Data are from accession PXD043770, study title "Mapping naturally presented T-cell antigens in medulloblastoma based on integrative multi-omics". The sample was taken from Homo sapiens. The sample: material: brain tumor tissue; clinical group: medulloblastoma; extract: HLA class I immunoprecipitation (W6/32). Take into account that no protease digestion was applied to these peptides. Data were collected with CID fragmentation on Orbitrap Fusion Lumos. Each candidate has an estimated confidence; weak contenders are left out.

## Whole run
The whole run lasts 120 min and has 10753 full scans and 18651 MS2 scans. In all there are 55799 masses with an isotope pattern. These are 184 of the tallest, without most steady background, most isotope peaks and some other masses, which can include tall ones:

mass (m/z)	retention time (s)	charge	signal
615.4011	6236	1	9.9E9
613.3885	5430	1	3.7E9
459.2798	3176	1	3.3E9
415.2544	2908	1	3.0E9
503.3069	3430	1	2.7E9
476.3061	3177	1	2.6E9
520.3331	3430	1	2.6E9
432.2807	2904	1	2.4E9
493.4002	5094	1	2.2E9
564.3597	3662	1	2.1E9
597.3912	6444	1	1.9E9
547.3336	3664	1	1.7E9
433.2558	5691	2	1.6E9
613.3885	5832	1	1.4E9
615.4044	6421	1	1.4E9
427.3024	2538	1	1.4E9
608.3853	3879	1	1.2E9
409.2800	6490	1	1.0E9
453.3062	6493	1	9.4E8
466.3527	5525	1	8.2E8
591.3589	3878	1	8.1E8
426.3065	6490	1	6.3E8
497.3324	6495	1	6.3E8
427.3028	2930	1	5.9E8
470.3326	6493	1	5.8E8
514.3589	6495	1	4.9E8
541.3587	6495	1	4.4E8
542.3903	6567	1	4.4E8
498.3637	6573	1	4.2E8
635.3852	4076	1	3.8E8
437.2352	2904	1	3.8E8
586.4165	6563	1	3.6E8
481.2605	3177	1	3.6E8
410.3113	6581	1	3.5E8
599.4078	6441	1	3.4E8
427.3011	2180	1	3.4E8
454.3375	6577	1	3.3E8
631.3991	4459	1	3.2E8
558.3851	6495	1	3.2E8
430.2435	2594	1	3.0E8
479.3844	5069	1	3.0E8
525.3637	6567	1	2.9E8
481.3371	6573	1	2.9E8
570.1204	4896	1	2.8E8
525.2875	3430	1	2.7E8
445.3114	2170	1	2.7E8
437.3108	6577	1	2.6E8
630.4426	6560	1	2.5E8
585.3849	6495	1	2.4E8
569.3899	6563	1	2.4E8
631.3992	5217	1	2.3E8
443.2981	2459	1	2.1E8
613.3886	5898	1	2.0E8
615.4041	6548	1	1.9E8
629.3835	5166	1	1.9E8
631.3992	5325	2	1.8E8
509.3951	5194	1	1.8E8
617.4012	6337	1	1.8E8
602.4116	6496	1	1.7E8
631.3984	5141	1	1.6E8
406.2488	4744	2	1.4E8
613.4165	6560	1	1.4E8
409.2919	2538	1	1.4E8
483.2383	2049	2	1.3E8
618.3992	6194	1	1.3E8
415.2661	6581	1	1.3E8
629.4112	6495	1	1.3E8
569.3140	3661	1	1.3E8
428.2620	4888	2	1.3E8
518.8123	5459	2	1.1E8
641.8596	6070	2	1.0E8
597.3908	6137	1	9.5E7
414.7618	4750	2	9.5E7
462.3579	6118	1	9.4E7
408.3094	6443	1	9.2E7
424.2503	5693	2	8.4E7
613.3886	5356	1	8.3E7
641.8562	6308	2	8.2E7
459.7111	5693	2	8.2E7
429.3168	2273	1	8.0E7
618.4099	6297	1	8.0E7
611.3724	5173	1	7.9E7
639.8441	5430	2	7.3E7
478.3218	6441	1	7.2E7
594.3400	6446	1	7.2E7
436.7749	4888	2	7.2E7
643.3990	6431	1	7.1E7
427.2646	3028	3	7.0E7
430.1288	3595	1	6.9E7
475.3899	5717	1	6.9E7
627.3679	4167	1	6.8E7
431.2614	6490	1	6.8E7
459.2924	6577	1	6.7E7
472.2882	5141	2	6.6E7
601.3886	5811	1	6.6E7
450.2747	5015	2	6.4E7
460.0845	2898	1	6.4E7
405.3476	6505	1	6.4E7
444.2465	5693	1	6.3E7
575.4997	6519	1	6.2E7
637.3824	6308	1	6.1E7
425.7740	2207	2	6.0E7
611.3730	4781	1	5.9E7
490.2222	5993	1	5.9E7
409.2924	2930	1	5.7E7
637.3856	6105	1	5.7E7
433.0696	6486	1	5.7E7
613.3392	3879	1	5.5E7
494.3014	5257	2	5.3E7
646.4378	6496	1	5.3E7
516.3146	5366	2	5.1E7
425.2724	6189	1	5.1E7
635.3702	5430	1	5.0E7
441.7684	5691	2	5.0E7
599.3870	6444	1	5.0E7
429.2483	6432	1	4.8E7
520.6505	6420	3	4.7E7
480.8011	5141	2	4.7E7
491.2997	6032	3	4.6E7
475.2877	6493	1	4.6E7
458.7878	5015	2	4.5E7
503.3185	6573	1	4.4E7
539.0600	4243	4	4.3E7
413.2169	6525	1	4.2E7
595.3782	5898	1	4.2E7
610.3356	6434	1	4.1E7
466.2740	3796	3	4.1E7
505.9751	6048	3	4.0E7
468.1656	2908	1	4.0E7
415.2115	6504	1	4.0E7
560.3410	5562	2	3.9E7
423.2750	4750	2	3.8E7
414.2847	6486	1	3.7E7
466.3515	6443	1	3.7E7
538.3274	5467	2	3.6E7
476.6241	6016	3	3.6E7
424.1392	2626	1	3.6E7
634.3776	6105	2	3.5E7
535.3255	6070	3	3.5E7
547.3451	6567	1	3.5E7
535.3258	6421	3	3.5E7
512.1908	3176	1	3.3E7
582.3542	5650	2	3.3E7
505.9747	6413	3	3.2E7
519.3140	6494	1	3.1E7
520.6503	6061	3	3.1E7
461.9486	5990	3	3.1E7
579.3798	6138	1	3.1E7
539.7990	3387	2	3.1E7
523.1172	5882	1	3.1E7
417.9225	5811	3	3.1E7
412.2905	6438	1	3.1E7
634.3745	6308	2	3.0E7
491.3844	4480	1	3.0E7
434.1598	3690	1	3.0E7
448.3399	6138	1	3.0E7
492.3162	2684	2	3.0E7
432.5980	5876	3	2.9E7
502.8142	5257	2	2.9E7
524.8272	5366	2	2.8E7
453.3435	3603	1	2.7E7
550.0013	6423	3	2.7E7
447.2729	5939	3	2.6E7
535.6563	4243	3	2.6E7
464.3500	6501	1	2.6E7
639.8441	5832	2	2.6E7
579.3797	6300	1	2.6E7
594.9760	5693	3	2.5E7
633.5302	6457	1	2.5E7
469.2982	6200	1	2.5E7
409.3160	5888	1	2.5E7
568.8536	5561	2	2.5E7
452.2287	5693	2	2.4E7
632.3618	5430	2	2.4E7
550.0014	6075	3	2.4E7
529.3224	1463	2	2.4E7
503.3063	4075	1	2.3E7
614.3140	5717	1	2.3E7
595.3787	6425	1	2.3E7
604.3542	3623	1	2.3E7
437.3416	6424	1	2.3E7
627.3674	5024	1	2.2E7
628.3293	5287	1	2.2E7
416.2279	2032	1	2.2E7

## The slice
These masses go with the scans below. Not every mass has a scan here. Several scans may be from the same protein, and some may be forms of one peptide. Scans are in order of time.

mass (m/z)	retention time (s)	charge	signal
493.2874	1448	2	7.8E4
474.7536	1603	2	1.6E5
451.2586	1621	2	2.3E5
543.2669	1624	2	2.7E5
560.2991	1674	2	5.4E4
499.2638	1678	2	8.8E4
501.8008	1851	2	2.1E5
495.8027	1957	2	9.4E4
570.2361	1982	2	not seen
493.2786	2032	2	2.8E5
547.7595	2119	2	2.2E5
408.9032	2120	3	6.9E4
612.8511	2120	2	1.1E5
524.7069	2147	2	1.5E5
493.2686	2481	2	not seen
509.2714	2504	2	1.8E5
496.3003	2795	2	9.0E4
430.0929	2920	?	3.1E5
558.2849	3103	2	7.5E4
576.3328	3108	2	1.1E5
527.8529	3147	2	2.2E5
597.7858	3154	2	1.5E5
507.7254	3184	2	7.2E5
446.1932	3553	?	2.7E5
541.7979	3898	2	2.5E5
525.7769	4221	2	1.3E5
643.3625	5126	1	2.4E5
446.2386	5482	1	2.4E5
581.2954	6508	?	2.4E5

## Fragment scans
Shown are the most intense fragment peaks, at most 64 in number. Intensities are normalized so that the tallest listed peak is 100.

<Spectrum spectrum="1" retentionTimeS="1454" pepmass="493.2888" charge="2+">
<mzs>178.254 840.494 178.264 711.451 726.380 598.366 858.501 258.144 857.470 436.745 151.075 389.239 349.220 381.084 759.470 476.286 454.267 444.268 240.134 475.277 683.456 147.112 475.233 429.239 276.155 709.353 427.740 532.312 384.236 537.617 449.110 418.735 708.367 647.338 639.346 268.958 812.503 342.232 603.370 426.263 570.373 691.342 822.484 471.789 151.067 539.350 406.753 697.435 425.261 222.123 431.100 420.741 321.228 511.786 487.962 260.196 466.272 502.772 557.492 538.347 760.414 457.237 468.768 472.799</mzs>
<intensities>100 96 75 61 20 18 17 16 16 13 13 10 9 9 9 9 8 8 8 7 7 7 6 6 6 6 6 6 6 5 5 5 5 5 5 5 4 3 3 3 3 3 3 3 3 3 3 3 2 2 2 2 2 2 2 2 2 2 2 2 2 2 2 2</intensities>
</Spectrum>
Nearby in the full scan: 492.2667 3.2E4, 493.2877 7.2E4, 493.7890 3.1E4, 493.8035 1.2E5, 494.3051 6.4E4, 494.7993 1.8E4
Peak annotations: y5-NH3++ (258.14), y2 (260.20), b3-H2O (321.23), b8-H2O++ (418.74), b8++ (427.74), y8++ (429.24), b4 (454.27), y5 (532.31), b6 (639.35), y6 (647.34), b7-H2O (708.37), b7-NH3 (709.35), b7 (726.38), y7 (760.41), y8 (857.47)
Suggested sequence: KPLDNASKL, probability 99%
From: Syntaxin-binding protein 3 (STXBP3, O00186)

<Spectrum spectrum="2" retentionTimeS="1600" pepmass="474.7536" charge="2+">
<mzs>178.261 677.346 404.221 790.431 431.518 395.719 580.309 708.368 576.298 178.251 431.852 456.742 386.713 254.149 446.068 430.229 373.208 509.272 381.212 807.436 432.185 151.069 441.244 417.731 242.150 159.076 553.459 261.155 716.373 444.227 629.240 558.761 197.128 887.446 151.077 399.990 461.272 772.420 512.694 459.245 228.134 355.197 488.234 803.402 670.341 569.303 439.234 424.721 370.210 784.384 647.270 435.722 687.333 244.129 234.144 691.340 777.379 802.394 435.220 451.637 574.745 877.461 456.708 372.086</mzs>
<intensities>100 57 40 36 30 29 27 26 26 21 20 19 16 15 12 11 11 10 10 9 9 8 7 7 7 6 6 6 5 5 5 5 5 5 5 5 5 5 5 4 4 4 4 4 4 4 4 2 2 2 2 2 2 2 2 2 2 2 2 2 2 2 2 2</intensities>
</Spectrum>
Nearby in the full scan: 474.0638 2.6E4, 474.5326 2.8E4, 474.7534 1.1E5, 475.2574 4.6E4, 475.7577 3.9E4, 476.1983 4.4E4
Peak annotations: b2 (159.08), y2-NH3 (244.13), b3-H2O (254.15), y2 (261.16), b4-H2O (355.20), b4 (373.21), y7-H2O++ (386.71), y7++ (395.72), y8-H2O++ (430.23), y8++ (439.23), y4 (461.27), b5 (488.23), y5 (576.30), b7-H2O (670.34), y6 (677.35), y7-H2O (772.42), b8-H2O (784.38), y7 (790.43), b8 (802.39), y8 (877.46)
Suggested sequence: ASLTDTVNK, probability 99%
From: Protein TASOR (TASOR, Q9UK61)
Apparently also in the isolation window: AAVQAQFSK (2+, m/z 475.26): y2 (234.14), b3 (242.15), b4 (370.21), y3 (381.21), b5 (441.24), y4 (509.27), b6 (569.30), y5 (580.31), y6 (708.37), b7 (716.37), b8 (803.40), y7 (807.44)

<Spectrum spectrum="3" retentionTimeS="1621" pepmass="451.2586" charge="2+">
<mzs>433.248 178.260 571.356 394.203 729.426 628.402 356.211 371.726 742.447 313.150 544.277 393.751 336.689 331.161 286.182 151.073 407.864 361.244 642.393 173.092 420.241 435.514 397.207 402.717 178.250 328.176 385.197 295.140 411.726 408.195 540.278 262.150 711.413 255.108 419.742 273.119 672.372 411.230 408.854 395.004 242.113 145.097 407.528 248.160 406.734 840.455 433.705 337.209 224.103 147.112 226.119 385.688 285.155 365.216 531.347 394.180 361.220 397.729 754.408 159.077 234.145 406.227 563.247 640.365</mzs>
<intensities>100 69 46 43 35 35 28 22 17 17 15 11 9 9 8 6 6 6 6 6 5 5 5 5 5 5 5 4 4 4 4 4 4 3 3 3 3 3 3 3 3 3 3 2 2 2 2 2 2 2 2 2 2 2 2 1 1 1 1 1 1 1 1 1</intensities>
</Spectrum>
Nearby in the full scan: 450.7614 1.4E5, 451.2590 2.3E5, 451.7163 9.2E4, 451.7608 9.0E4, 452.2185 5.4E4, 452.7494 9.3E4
Peak annotations: a2 (145.10), b2 (173.09), b3-H2O (242.11), y2 (262.15), y5++ (286.18), b4-H2O (313.15), b4 (331.16), y7-H2O++ (356.21), y3 (361.22), y7++ (365.22), y8-H2O++ (406.73), y5 (571.36), b7 (640.37), y6 (642.39), y7-H2O (711.41), y7 (729.43)
Suggested sequence: ATSAPLVSR, probability 99%
From: Cadherin EGF LAG seven-pass G-type receptor 2 (CELSR2, Q9HCU4) (or a close relative)
Apparently also in the isolation window: GTNPGIITK (2+, m/z 450.76): y1 (147.11), b2 (159.08), y2 (248.16), b3 (273.12), y3 (361.24), y5 (531.35), b6 (540.28), y6 (628.40), y7 (742.45), b8 (754.41)

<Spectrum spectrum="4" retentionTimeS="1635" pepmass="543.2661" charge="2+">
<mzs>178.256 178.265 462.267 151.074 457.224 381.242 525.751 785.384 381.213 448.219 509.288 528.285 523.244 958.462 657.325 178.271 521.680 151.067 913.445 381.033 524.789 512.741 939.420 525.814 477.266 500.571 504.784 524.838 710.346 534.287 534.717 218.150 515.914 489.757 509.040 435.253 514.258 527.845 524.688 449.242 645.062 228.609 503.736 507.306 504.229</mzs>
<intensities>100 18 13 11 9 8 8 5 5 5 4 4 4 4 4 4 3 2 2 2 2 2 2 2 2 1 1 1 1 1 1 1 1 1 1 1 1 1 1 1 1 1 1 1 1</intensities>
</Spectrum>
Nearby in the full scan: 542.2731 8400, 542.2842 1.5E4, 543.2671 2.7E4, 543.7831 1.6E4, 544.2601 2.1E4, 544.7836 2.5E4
Peak annotations: y2 (218.15), y3 (381.21), y7-H2O++ (448.22), y7++ (457.22), y4 (528.29), y5 (657.33), y6 (785.38), y7 (913.45), b8 (939.42)
Suggested sequence: ATQQEFYAK, probability 90%
From: Huntingtin-interacting protein 1-related protein (HIP1R, O75146)

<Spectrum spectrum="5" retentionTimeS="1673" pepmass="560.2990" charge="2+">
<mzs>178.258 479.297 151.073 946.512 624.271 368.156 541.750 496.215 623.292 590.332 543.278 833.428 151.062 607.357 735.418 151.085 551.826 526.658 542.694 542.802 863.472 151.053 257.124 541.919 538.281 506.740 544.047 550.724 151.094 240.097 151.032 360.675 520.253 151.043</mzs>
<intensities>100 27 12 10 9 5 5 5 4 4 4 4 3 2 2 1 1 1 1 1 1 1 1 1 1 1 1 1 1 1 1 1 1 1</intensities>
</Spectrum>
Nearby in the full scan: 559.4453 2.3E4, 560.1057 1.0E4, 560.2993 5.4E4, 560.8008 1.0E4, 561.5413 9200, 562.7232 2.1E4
Peak annotations: b2-NH3 (240.10), b2 (257.12), b3-NH3 (368.16), y4 (479.30), b4-NH3 (496.22), y5-NH3 (590.33), y5 (607.36), b5-H2O (623.29), b5-NH3 (624.27), y6 (735.42), b7-H2O (833.43), y7 (863.47), b8-H2O (946.51)
Suggested sequence: QQQQQPLLH, probability 98%
From: Insulin receptor substrate 1 (IRS1, P35568)

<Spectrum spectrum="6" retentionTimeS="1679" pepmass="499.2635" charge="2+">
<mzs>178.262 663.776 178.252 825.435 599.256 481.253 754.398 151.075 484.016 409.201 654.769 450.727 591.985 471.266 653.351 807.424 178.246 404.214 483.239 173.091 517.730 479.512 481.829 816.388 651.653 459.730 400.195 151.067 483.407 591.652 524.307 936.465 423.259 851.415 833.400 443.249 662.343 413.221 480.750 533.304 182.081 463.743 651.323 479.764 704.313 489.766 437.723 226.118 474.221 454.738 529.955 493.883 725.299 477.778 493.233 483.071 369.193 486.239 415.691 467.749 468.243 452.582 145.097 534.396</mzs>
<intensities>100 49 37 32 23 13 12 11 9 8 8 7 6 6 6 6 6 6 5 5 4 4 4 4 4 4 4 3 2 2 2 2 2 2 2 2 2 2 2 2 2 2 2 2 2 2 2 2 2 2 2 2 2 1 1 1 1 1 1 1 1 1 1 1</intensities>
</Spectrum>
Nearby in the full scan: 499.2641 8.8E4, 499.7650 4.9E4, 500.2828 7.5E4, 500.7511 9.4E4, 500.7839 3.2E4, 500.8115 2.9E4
Peak annotations: a2 (145.10), b2 (173.09), b3-H2O (226.12), y6-NH3++ (369.19), y7-H2O++ (404.21), y7++ (413.22), y3 (423.26), y8-H2O++ (454.74), y8++ (463.74), b5 (474.22), y4 (524.31), y5 (653.35), y6 (754.40), y7-H2O (807.42), y7 (825.44), b8-H2O (833.40), b8 (851.42)
Suggested sequence: ATATETYIK, probability 99%
From: Unconventional myosin-Va (MYO5A, Q9Y4I1)

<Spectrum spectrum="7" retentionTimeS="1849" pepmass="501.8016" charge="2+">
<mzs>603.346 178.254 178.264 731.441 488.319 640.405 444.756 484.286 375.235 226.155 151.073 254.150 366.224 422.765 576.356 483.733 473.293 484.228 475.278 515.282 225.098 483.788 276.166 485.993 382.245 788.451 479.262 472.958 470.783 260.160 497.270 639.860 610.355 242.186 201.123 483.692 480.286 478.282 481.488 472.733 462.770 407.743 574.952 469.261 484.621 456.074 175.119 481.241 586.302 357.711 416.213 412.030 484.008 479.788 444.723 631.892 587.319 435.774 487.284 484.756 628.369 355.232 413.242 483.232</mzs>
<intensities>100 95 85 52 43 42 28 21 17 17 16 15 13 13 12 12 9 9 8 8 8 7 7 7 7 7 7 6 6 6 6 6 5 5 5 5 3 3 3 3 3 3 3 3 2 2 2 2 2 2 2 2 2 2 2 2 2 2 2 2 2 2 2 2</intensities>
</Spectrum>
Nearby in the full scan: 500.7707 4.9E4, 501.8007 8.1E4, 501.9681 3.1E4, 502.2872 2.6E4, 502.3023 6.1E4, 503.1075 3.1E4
Peak annotations: y1 (175.12), b3-H2O (254.15), y2 (276.17), y6-NH3++ (357.71), y6++ (366.22), y3 (375.24), b4-H2O (382.25), y7++ (422.77), y8++ (473.29), a5 (487.28), y4 (488.32), b5-H2O (497.27), b5 (515.28), y5 (603.35), b6-H2O (610.36), b6 (628.37), y6 (731.44)
Suggested sequence: GTIKDIVTR, probability 99%
From: Isoleucine--tRNA ligase, cytoplasmic (IARS1, P41252)

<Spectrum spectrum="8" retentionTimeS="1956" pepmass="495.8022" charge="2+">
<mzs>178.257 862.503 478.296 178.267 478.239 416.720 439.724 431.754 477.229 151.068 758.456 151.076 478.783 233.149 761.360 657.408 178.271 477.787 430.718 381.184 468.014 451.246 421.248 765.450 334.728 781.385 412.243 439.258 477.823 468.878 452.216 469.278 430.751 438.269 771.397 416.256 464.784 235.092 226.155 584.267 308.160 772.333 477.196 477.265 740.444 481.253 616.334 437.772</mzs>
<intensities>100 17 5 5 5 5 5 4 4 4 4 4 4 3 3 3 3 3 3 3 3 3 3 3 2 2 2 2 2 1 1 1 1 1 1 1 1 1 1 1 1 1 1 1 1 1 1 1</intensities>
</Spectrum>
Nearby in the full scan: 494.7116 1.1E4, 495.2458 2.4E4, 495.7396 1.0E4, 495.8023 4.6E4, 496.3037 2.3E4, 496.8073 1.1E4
Peak annotations: b2 (226.16), y2 (233.15), b8-H2O++ (421.25), y8++ (431.75), b6 (657.41), b7-H2O (740.44), b7 (758.46), y7 (765.45), y8 (862.50)
Suggested sequence: KPGKFVTTL, probability 98%
From: S-adenosylmethionine decarboxylase proenzyme (AMD1, P17707)

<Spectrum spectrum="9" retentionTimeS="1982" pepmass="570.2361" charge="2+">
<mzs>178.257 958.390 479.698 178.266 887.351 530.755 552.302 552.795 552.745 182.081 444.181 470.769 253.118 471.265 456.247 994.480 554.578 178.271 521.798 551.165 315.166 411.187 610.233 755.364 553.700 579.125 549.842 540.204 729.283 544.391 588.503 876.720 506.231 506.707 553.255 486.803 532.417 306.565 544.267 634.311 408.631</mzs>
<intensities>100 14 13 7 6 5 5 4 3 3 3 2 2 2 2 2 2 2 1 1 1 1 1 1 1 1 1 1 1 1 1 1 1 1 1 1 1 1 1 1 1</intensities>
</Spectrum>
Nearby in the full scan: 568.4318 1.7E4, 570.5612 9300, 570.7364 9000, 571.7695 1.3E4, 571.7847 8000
Peak annotations: y1 (182.08), y2 (253.12), y4 (411.19), b8++ (444.18), b9++ (479.70), b6 (729.28), b8 (887.35), b9 (958.39)
Suggested sequence: HTDPDYSAAY, probability 70%; or another sequence or form, probability 30%
From: Mitochondrial enolase superfamily member 1 (ENOSF1, Q7L5Y1), if the peptide is right

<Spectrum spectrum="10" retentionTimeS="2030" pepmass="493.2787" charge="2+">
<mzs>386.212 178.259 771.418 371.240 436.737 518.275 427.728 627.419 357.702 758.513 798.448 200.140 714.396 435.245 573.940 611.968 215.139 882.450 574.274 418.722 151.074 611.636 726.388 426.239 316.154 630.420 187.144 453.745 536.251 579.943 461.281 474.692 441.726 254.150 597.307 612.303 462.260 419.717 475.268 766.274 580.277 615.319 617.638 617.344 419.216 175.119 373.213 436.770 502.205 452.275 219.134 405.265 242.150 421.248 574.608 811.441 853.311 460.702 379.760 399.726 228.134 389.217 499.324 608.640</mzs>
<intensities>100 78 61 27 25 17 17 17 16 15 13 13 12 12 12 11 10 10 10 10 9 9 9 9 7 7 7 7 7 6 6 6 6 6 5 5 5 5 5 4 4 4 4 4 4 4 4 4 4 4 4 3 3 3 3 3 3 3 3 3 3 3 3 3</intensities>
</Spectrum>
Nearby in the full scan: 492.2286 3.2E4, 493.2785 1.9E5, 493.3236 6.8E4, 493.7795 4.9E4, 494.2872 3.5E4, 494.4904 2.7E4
Peak annotations: y1 (175.12), a2 (187.14), b2 (215.14), b3-H2O (254.15), y6++ (357.70), y3 (371.24), y7++ (386.21), y8-H2O++ (427.73), y8++ (436.74), prec-CH4SO++ (461.28), y4 (518.28), b6-H2O (597.31), b6 (615.32), y5 (617.34), y6 (714.40), y7 (771.42), b8 (811.44)
Suggested sequence: LTGPVM[Oxidation]PVR, probability 99%
From: Large ribosomal subunit protein eL13 (RPL13, P26373)

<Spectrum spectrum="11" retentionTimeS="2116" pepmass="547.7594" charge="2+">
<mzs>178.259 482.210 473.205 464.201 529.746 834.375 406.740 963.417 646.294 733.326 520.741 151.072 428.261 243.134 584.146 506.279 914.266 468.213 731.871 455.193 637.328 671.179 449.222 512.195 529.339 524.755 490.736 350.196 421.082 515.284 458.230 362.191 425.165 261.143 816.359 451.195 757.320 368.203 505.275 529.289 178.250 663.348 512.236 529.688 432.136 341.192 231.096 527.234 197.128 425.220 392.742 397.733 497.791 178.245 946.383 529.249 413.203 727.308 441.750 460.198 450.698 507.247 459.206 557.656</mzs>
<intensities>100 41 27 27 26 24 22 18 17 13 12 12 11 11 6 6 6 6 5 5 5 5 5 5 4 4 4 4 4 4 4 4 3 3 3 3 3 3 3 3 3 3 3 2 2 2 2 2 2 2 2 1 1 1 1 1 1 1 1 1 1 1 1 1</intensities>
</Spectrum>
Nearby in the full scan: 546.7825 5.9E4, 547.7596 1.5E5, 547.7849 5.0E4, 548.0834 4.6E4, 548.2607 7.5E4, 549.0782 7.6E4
Peak annotations: y2-H2O (243.13), y2 (261.14), b3-H2O (350.20), y3 (362.19), b3 (368.20), y4 (449.22), b8-H2O++ (473.21), b8++ (482.21), y8++ (490.74), b5 (646.29), y6 (727.31), b6 (733.33), b7-H2O (816.36), b7 (834.38), b8-NH3 (946.38), b8 (963.42)
Suggested sequence: NPRDYSTEL, probability 99%
From: Neuroligin-3 (NLGN3, Q9NZ94)

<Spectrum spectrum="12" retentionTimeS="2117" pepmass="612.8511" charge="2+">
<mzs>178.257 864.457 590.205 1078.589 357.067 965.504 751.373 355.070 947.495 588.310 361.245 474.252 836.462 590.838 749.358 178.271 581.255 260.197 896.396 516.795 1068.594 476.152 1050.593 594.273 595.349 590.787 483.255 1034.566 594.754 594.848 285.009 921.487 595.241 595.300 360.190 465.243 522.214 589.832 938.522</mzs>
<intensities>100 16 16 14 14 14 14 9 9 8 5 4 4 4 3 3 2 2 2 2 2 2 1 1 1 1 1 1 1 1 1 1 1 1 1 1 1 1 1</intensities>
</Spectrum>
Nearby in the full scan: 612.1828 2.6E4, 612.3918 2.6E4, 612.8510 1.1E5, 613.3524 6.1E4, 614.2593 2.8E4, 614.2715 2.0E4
Peak annotations: y2 (260.20), y3 (361.25), b9-H2O++ (474.25), b9++ (483.26), b6 (588.31), b7 (751.37), a8 (836.46), b8 (864.46), b9-H2O (947.50), b9 (965.50), a10 (1050.59), y10 (1068.59), b10 (1078.59)
Suggested sequence: RTSGSVYITLK, probability 99%
From: Signal recognition particle 14 kDa protein (SRP14, P37108)

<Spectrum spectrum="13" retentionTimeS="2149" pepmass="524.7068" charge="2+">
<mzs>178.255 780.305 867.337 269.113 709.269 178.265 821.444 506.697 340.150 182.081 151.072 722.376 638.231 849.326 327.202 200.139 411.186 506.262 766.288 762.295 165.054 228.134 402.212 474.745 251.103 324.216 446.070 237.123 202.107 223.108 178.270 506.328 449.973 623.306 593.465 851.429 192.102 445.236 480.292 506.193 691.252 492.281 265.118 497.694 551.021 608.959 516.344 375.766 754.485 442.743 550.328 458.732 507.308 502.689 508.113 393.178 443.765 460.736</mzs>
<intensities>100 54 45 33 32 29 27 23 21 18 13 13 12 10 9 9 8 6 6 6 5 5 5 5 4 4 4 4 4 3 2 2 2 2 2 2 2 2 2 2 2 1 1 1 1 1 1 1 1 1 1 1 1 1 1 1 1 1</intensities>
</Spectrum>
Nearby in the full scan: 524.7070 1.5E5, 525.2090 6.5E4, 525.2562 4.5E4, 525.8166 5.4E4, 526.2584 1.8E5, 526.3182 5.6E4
Peak annotations: y1 (182.08), a2 (237.12), y2-H2O (251.10), b2 (265.12), y2 (269.11), y3 (340.15), y4-H2O (393.18), y4 (411.19), b5 (638.23), b6-H2O (691.25), b6 (709.27), b7-H2O (762.30), y7-H2O (766.29), b7 (780.31), b8-H2O (849.33), b8 (867.34)
Suggested sequence: YTEEDAASY, probability 99%
From: cAMP-dependent protein kinase type I-alpha regulatory subunit (PRKAR1A, P10644)

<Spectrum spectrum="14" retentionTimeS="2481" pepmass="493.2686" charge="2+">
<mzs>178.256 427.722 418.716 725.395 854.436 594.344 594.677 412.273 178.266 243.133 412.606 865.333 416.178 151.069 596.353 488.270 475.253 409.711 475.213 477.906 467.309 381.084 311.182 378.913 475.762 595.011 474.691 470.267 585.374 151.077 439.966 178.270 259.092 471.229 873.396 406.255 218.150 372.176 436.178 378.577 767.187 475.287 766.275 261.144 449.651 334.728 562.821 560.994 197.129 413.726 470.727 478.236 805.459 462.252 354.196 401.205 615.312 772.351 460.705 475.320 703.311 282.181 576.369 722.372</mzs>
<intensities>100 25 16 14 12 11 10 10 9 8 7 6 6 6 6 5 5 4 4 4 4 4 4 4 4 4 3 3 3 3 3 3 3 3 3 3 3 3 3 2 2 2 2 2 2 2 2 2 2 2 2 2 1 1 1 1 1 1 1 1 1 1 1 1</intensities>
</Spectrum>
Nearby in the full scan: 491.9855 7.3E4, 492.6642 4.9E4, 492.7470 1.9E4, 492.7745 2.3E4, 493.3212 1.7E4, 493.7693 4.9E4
Peak annotations: y2-H2O (243.13), y2 (261.14), b3 (311.18), b7-H2O++ (354.20), y3-H2O (372.18), b8-H2O++ (418.72), b8++ (427.72), b6 (596.35), b7 (725.40), b8 (854.44)
Suggested sequence: GPRALTEEL, probability 99%
From: E3 ubiquitin-protein ligase RNF213 (RNF213, Q63HN8)

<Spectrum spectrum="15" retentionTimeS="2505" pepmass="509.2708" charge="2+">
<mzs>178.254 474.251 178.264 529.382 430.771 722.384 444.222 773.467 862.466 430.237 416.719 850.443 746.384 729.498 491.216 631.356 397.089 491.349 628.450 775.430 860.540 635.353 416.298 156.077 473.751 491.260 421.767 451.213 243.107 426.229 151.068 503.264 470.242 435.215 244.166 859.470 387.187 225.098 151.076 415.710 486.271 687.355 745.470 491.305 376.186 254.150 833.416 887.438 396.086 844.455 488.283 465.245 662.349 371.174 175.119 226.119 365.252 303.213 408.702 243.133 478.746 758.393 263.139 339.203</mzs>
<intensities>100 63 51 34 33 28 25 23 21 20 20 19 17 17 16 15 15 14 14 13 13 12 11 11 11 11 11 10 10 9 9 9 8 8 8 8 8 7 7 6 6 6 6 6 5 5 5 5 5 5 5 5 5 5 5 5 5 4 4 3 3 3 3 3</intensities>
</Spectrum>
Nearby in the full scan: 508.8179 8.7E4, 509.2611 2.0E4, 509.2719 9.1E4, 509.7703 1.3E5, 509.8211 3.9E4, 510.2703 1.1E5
Peak annotations: y1 (156.08), y2-H2O (225.10), y2 (243.11), y4-H2O++ (243.13), a3 (244.17), b3-H2O (254.15), b4 (387.19), y7++ (430.24), y8-NH3++ (465.25), y8++ (473.75), y4 (503.26), y5 (631.36), b6 (662.35), y6 (746.38), b7 (775.43), b8-H2O (844.46), y7 (859.47), b8 (862.47)
Suggested sequence: ASLDKFLSH, probability 99%
From: Hemoglobin subunit theta-1 (HBQ1, P09105) (or a close relative)
Apparently also in the isolation window: GVMTVLIKR (2+, m/z 508.82): y1 (175.12), y2 (303.21), y3 (416.30), y4 (529.38), y5 (628.45), y6 (729.50), y7 (860.54)

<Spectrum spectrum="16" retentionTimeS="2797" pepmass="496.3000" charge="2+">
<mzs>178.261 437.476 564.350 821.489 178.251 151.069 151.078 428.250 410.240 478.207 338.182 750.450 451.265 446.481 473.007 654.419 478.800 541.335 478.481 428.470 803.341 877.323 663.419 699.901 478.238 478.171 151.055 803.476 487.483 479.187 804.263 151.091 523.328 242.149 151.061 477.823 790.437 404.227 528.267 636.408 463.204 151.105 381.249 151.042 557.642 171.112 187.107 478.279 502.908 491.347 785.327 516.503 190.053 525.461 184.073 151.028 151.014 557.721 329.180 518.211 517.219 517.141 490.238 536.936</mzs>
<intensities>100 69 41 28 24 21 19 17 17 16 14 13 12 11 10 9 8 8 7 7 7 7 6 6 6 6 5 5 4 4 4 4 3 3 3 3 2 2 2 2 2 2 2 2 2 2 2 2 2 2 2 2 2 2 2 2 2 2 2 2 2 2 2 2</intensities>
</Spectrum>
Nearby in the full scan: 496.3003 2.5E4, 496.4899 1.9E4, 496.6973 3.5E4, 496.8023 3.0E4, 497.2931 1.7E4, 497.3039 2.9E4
Peak annotations: b2 (171.11), b3 (242.15), b4 (329.18), y2 (338.18), b5-H2O (410.24), b5 (428.25), y3 (451.27), b6-H2O (523.33), b6 (541.34), y4 (564.35), b7-H2O (636.41), b7 (654.42), y5 (663.42), y6 (750.45), y7-H2O (803.48), y7 (821.49)
Suggested sequence: AVASVIIYR, probability 99%
From: Cadherin EGF LAG seven-pass G-type receptor 2 (CELSR2, Q9HCU4)

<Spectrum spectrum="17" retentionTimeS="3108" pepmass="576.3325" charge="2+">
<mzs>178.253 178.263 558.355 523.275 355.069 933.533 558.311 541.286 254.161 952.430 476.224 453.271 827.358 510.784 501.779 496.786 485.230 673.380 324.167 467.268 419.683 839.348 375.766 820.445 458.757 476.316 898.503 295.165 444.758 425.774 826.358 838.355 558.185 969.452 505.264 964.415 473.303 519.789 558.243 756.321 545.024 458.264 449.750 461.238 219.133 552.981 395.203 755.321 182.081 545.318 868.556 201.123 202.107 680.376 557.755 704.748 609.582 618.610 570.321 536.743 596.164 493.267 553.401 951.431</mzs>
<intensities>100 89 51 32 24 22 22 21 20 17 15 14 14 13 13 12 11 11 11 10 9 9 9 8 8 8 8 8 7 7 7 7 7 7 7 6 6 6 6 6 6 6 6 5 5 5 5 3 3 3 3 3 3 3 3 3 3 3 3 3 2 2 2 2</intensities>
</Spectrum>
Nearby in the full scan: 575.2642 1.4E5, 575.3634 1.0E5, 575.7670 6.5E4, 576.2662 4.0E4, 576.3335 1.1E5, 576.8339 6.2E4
Peak annotations: y2-H2O (201.12), y2 (219.13), b2 (254.16), y7++ (449.75), b7-H2O++ (458.26), b7-NH3++ (458.76), b7++ (467.27), b8-H2O++ (501.78), b8++ (510.78), b4 (545.32), b5 (673.38), b6 (820.45), y7 (898.50), b7 (933.53)
Suggested sequence: RPKYQFLSL, probability 98%
From: Gasdermin-E (GSDME, O60443)

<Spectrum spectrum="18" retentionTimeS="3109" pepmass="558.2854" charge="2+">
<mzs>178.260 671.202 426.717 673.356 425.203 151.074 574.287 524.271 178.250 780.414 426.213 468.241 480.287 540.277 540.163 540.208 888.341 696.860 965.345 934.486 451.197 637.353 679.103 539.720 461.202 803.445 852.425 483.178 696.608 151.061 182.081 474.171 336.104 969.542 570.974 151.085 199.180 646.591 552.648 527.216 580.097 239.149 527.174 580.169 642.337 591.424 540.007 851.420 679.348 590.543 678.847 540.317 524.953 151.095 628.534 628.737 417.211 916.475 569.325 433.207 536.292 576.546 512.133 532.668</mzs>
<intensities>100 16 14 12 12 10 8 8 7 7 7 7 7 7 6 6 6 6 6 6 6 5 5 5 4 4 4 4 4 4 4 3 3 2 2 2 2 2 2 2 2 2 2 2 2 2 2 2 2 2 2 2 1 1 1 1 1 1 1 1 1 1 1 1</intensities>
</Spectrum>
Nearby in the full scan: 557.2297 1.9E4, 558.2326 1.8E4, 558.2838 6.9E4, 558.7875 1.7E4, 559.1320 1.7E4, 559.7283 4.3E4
Peak annotations: y1 (182.08), y3 (425.20), b4-H2O (461.20), y4 (524.27), b5-H2O (574.29), y5 (637.35), b6-H2O (673.36), b8-H2O (916.48), b8 (934.49)
Suggested sequence: ETTFLVDKY, probability 85%; or another sequence or form, probability 15%
From: Coatomer subunit delta (ARCN1, P48444)

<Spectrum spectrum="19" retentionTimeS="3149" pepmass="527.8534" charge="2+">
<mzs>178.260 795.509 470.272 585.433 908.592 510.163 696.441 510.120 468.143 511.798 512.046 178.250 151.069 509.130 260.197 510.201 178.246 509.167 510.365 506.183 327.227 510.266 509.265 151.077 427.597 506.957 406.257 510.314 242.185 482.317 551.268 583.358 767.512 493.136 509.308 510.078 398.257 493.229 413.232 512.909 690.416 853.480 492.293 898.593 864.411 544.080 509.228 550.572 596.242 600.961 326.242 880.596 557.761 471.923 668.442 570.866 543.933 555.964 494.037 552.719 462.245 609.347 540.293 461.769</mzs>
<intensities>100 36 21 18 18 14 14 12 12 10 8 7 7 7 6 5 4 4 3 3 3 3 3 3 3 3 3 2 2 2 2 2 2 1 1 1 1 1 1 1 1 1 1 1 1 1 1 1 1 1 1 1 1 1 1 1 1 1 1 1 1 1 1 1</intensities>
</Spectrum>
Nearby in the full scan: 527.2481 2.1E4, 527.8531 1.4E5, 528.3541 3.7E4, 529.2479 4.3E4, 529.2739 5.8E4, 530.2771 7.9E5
Peak annotations: y2-H2O (242.19), y2 (260.20), internal LLV (326.24), b7++ (398.26), b4 (470.27), b5 (583.36), y5 (585.43), a6 (668.44), b6 (696.44), a7 (767.51), b7 (795.51), a8 (880.60), y8 (898.59), b8 (908.59)
Suggested sequence: RVVDLLVIK, probability 99%
From: NADH dehydrogenase [ubiquinone] 1 alpha subcomplex subunit 6 (NDUFA6, P56556)

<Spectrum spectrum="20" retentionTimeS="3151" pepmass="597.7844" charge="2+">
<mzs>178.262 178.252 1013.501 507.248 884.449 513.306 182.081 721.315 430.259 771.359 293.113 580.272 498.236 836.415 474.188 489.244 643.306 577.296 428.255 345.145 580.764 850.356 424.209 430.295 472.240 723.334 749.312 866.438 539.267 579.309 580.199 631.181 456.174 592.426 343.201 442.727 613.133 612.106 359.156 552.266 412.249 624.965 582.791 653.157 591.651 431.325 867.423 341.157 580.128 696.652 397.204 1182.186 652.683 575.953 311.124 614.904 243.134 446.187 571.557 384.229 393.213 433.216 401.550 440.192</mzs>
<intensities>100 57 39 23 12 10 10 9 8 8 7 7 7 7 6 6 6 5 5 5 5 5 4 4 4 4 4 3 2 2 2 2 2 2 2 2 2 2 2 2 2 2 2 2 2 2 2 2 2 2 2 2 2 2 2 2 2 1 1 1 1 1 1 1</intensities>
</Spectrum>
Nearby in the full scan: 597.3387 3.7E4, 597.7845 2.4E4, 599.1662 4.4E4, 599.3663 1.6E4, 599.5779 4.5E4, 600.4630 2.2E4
Peak annotations: y1 (182.08), y2-H2O (293.11), y2 (311.12), b3 (359.16), y3 (424.21), b4 (472.24), y4 (552.27), b6 (643.31), y6 (723.33), b7 (771.36), y7 (836.42), b8-H2O (866.44), b8-NH3 (867.42), b8 (884.45), b9 (1013.50)
Suggested sequence: QTELGNQLEY, probability 99%
From: Serine/threonine-protein kinase TAO2 (TAOK2, Q9UL54)
Apparently also in the isolation window: STEQFQEYY (2+, m/z 597.75): y2 (345.15), b4 (446.19), y3 (474.19), b6 (721.32), y5 (749.31), b7 (850.36)

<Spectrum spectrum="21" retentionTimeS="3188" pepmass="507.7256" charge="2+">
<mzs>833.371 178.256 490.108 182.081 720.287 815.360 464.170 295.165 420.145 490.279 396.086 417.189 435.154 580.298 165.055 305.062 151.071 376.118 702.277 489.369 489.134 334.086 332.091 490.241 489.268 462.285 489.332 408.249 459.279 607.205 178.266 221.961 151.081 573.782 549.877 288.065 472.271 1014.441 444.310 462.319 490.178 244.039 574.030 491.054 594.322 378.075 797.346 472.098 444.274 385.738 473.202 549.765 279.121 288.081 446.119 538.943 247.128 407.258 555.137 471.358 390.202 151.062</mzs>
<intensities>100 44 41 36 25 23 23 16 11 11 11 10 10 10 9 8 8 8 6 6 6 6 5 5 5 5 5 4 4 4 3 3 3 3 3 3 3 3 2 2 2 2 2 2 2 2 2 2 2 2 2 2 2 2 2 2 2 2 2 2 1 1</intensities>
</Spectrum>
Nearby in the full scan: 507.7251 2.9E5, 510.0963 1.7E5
Peak annotations: y1 (182.08), y2 (295.17), y3 (408.25), b4 (435.15), y5 (580.30), b6 (607.21), b7-H2O (702.28), b7 (720.29), b8-H2O (815.36), b8 (833.37), prec (1014.44)
Suggested sequence: AM[Oxidation]DTDGLLY, probability 99%
From: Fibroblast growth factor 1 (FGF1, P05230)

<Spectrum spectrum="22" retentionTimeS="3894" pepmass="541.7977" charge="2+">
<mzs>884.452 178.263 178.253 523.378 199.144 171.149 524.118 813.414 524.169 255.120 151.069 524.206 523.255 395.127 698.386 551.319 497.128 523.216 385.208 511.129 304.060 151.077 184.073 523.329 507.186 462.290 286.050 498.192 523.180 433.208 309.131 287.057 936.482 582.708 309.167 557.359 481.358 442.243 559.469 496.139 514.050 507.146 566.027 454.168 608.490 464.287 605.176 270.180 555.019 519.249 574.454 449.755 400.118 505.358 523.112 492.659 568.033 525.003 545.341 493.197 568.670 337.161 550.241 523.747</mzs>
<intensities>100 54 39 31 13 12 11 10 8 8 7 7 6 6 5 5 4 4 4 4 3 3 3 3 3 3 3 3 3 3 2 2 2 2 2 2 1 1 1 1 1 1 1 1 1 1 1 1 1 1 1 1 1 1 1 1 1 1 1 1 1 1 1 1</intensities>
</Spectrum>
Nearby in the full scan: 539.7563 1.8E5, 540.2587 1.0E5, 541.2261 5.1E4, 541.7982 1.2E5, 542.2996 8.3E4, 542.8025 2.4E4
Peak annotations: a2 (171.15), b2 (199.14), b3 (270.18), b4 (385.21), internal VADF (433.21), y4 (464.29), y5 (551.32), y6 (698.39), y7 (813.41), y8 (884.45), b9 (936.48)
Suggested sequence: VVADFSGFLK, probability 99%
From: Long-chain-fatty-acid--CoA ligase 6 (ACSL6, Q9UKU0)

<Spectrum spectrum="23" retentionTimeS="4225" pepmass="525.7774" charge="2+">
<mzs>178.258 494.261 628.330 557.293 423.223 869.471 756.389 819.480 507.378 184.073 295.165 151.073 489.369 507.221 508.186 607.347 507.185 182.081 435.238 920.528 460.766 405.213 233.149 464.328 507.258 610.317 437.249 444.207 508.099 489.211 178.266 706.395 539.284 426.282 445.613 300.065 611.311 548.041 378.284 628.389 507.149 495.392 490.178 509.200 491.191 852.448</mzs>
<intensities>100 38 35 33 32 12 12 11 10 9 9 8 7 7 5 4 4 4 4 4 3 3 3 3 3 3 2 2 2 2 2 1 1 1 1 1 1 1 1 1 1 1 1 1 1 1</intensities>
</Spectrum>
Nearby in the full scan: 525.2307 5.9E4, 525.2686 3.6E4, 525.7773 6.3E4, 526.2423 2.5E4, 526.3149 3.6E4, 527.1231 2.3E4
Peak annotations: y1 (182.08), b2-H2O (184.07), y2 (295.17), y3-H2O (405.21), y3 (423.22), b4 (444.21), y4 (494.26), b5-H2O (539.28), b5 (557.29), y5 (607.35), b6-H2O (610.32), b6 (628.33), b7 (756.39), b8-NH3 (852.45), b8 (869.47)
Suggested sequence: NSELLAQLY, probability 99%
From: Dynamin-3 (DNM3, Q9UQ16)

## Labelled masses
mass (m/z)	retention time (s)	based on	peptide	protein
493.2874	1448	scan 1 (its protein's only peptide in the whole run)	KPLDNASKL	STXBP3 (rests on one peptide)
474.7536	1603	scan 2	ASLTDTVNK	TASOR
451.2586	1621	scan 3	ATSAPLVSR	CELSR2 (or a close relative)
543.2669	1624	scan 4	ATQQEFYAK	HIP1R
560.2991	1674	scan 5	QQQQQPLLH	IRS1
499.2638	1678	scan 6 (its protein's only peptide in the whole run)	ATATETYIK	MYO5A (rests on one peptide)
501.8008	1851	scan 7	GTIKDIVTR	IARS1
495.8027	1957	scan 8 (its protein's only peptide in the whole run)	KPGKFVTTL	AMD1 (rests on one peptide)
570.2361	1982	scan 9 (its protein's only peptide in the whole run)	HTDPDYSAAY (uncertain)	ENOSF1, if the peptide is right (rests on one peptide)
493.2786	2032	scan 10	LTGPVM[Oxidation]PVR	RPL13
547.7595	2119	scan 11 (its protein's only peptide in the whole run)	NPRDYSTEL	NLGN3 (rests on one peptide)
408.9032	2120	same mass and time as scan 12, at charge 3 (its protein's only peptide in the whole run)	RTSGSVYITLK	SRP14 (rests on one peptide)
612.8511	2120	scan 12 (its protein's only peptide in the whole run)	RTSGSVYITLK	SRP14 (rests on one peptide)
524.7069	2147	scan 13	YTEEDAASY	PRKAR1A
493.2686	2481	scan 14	GPRALTEEL	RNF213
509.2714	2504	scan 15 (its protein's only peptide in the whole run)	ASLDKFLSH	HBQ1 (or a close relative) (rests on one peptide)
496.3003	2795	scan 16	AVASVIIYR	CELSR2
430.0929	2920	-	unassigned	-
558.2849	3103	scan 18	ETTFLVDKY	ARCN1
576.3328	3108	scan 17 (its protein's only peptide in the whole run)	RPKYQFLSL	GSDME (rests on one peptide)
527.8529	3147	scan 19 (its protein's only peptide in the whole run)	RVVDLLVIK	NDUFA6 (rests on one peptide)
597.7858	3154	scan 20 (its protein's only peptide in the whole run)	QTELGNQLEY	TAOK2 (rests on one peptide)
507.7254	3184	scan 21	AM[Oxidation]DTDGLLY	FGF1
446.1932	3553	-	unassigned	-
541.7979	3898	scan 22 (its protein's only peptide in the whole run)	VVADFSGFLK	ACSL6 (rests on one peptide)
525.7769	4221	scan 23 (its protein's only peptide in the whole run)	NSELLAQLY	DNM3 (rests on one peptide)
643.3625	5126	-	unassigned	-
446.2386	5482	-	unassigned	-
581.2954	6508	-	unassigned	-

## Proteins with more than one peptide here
- Scans 3 and 16: 2 peptides of Cadherin EGF LAG seven-pass G-type receptor 2 (CELSR2, Q9HCU4). These scans cover residues 998-1006 and 2245-2253 of its 2923 residues. 1 of the peptides could also come from a close relative.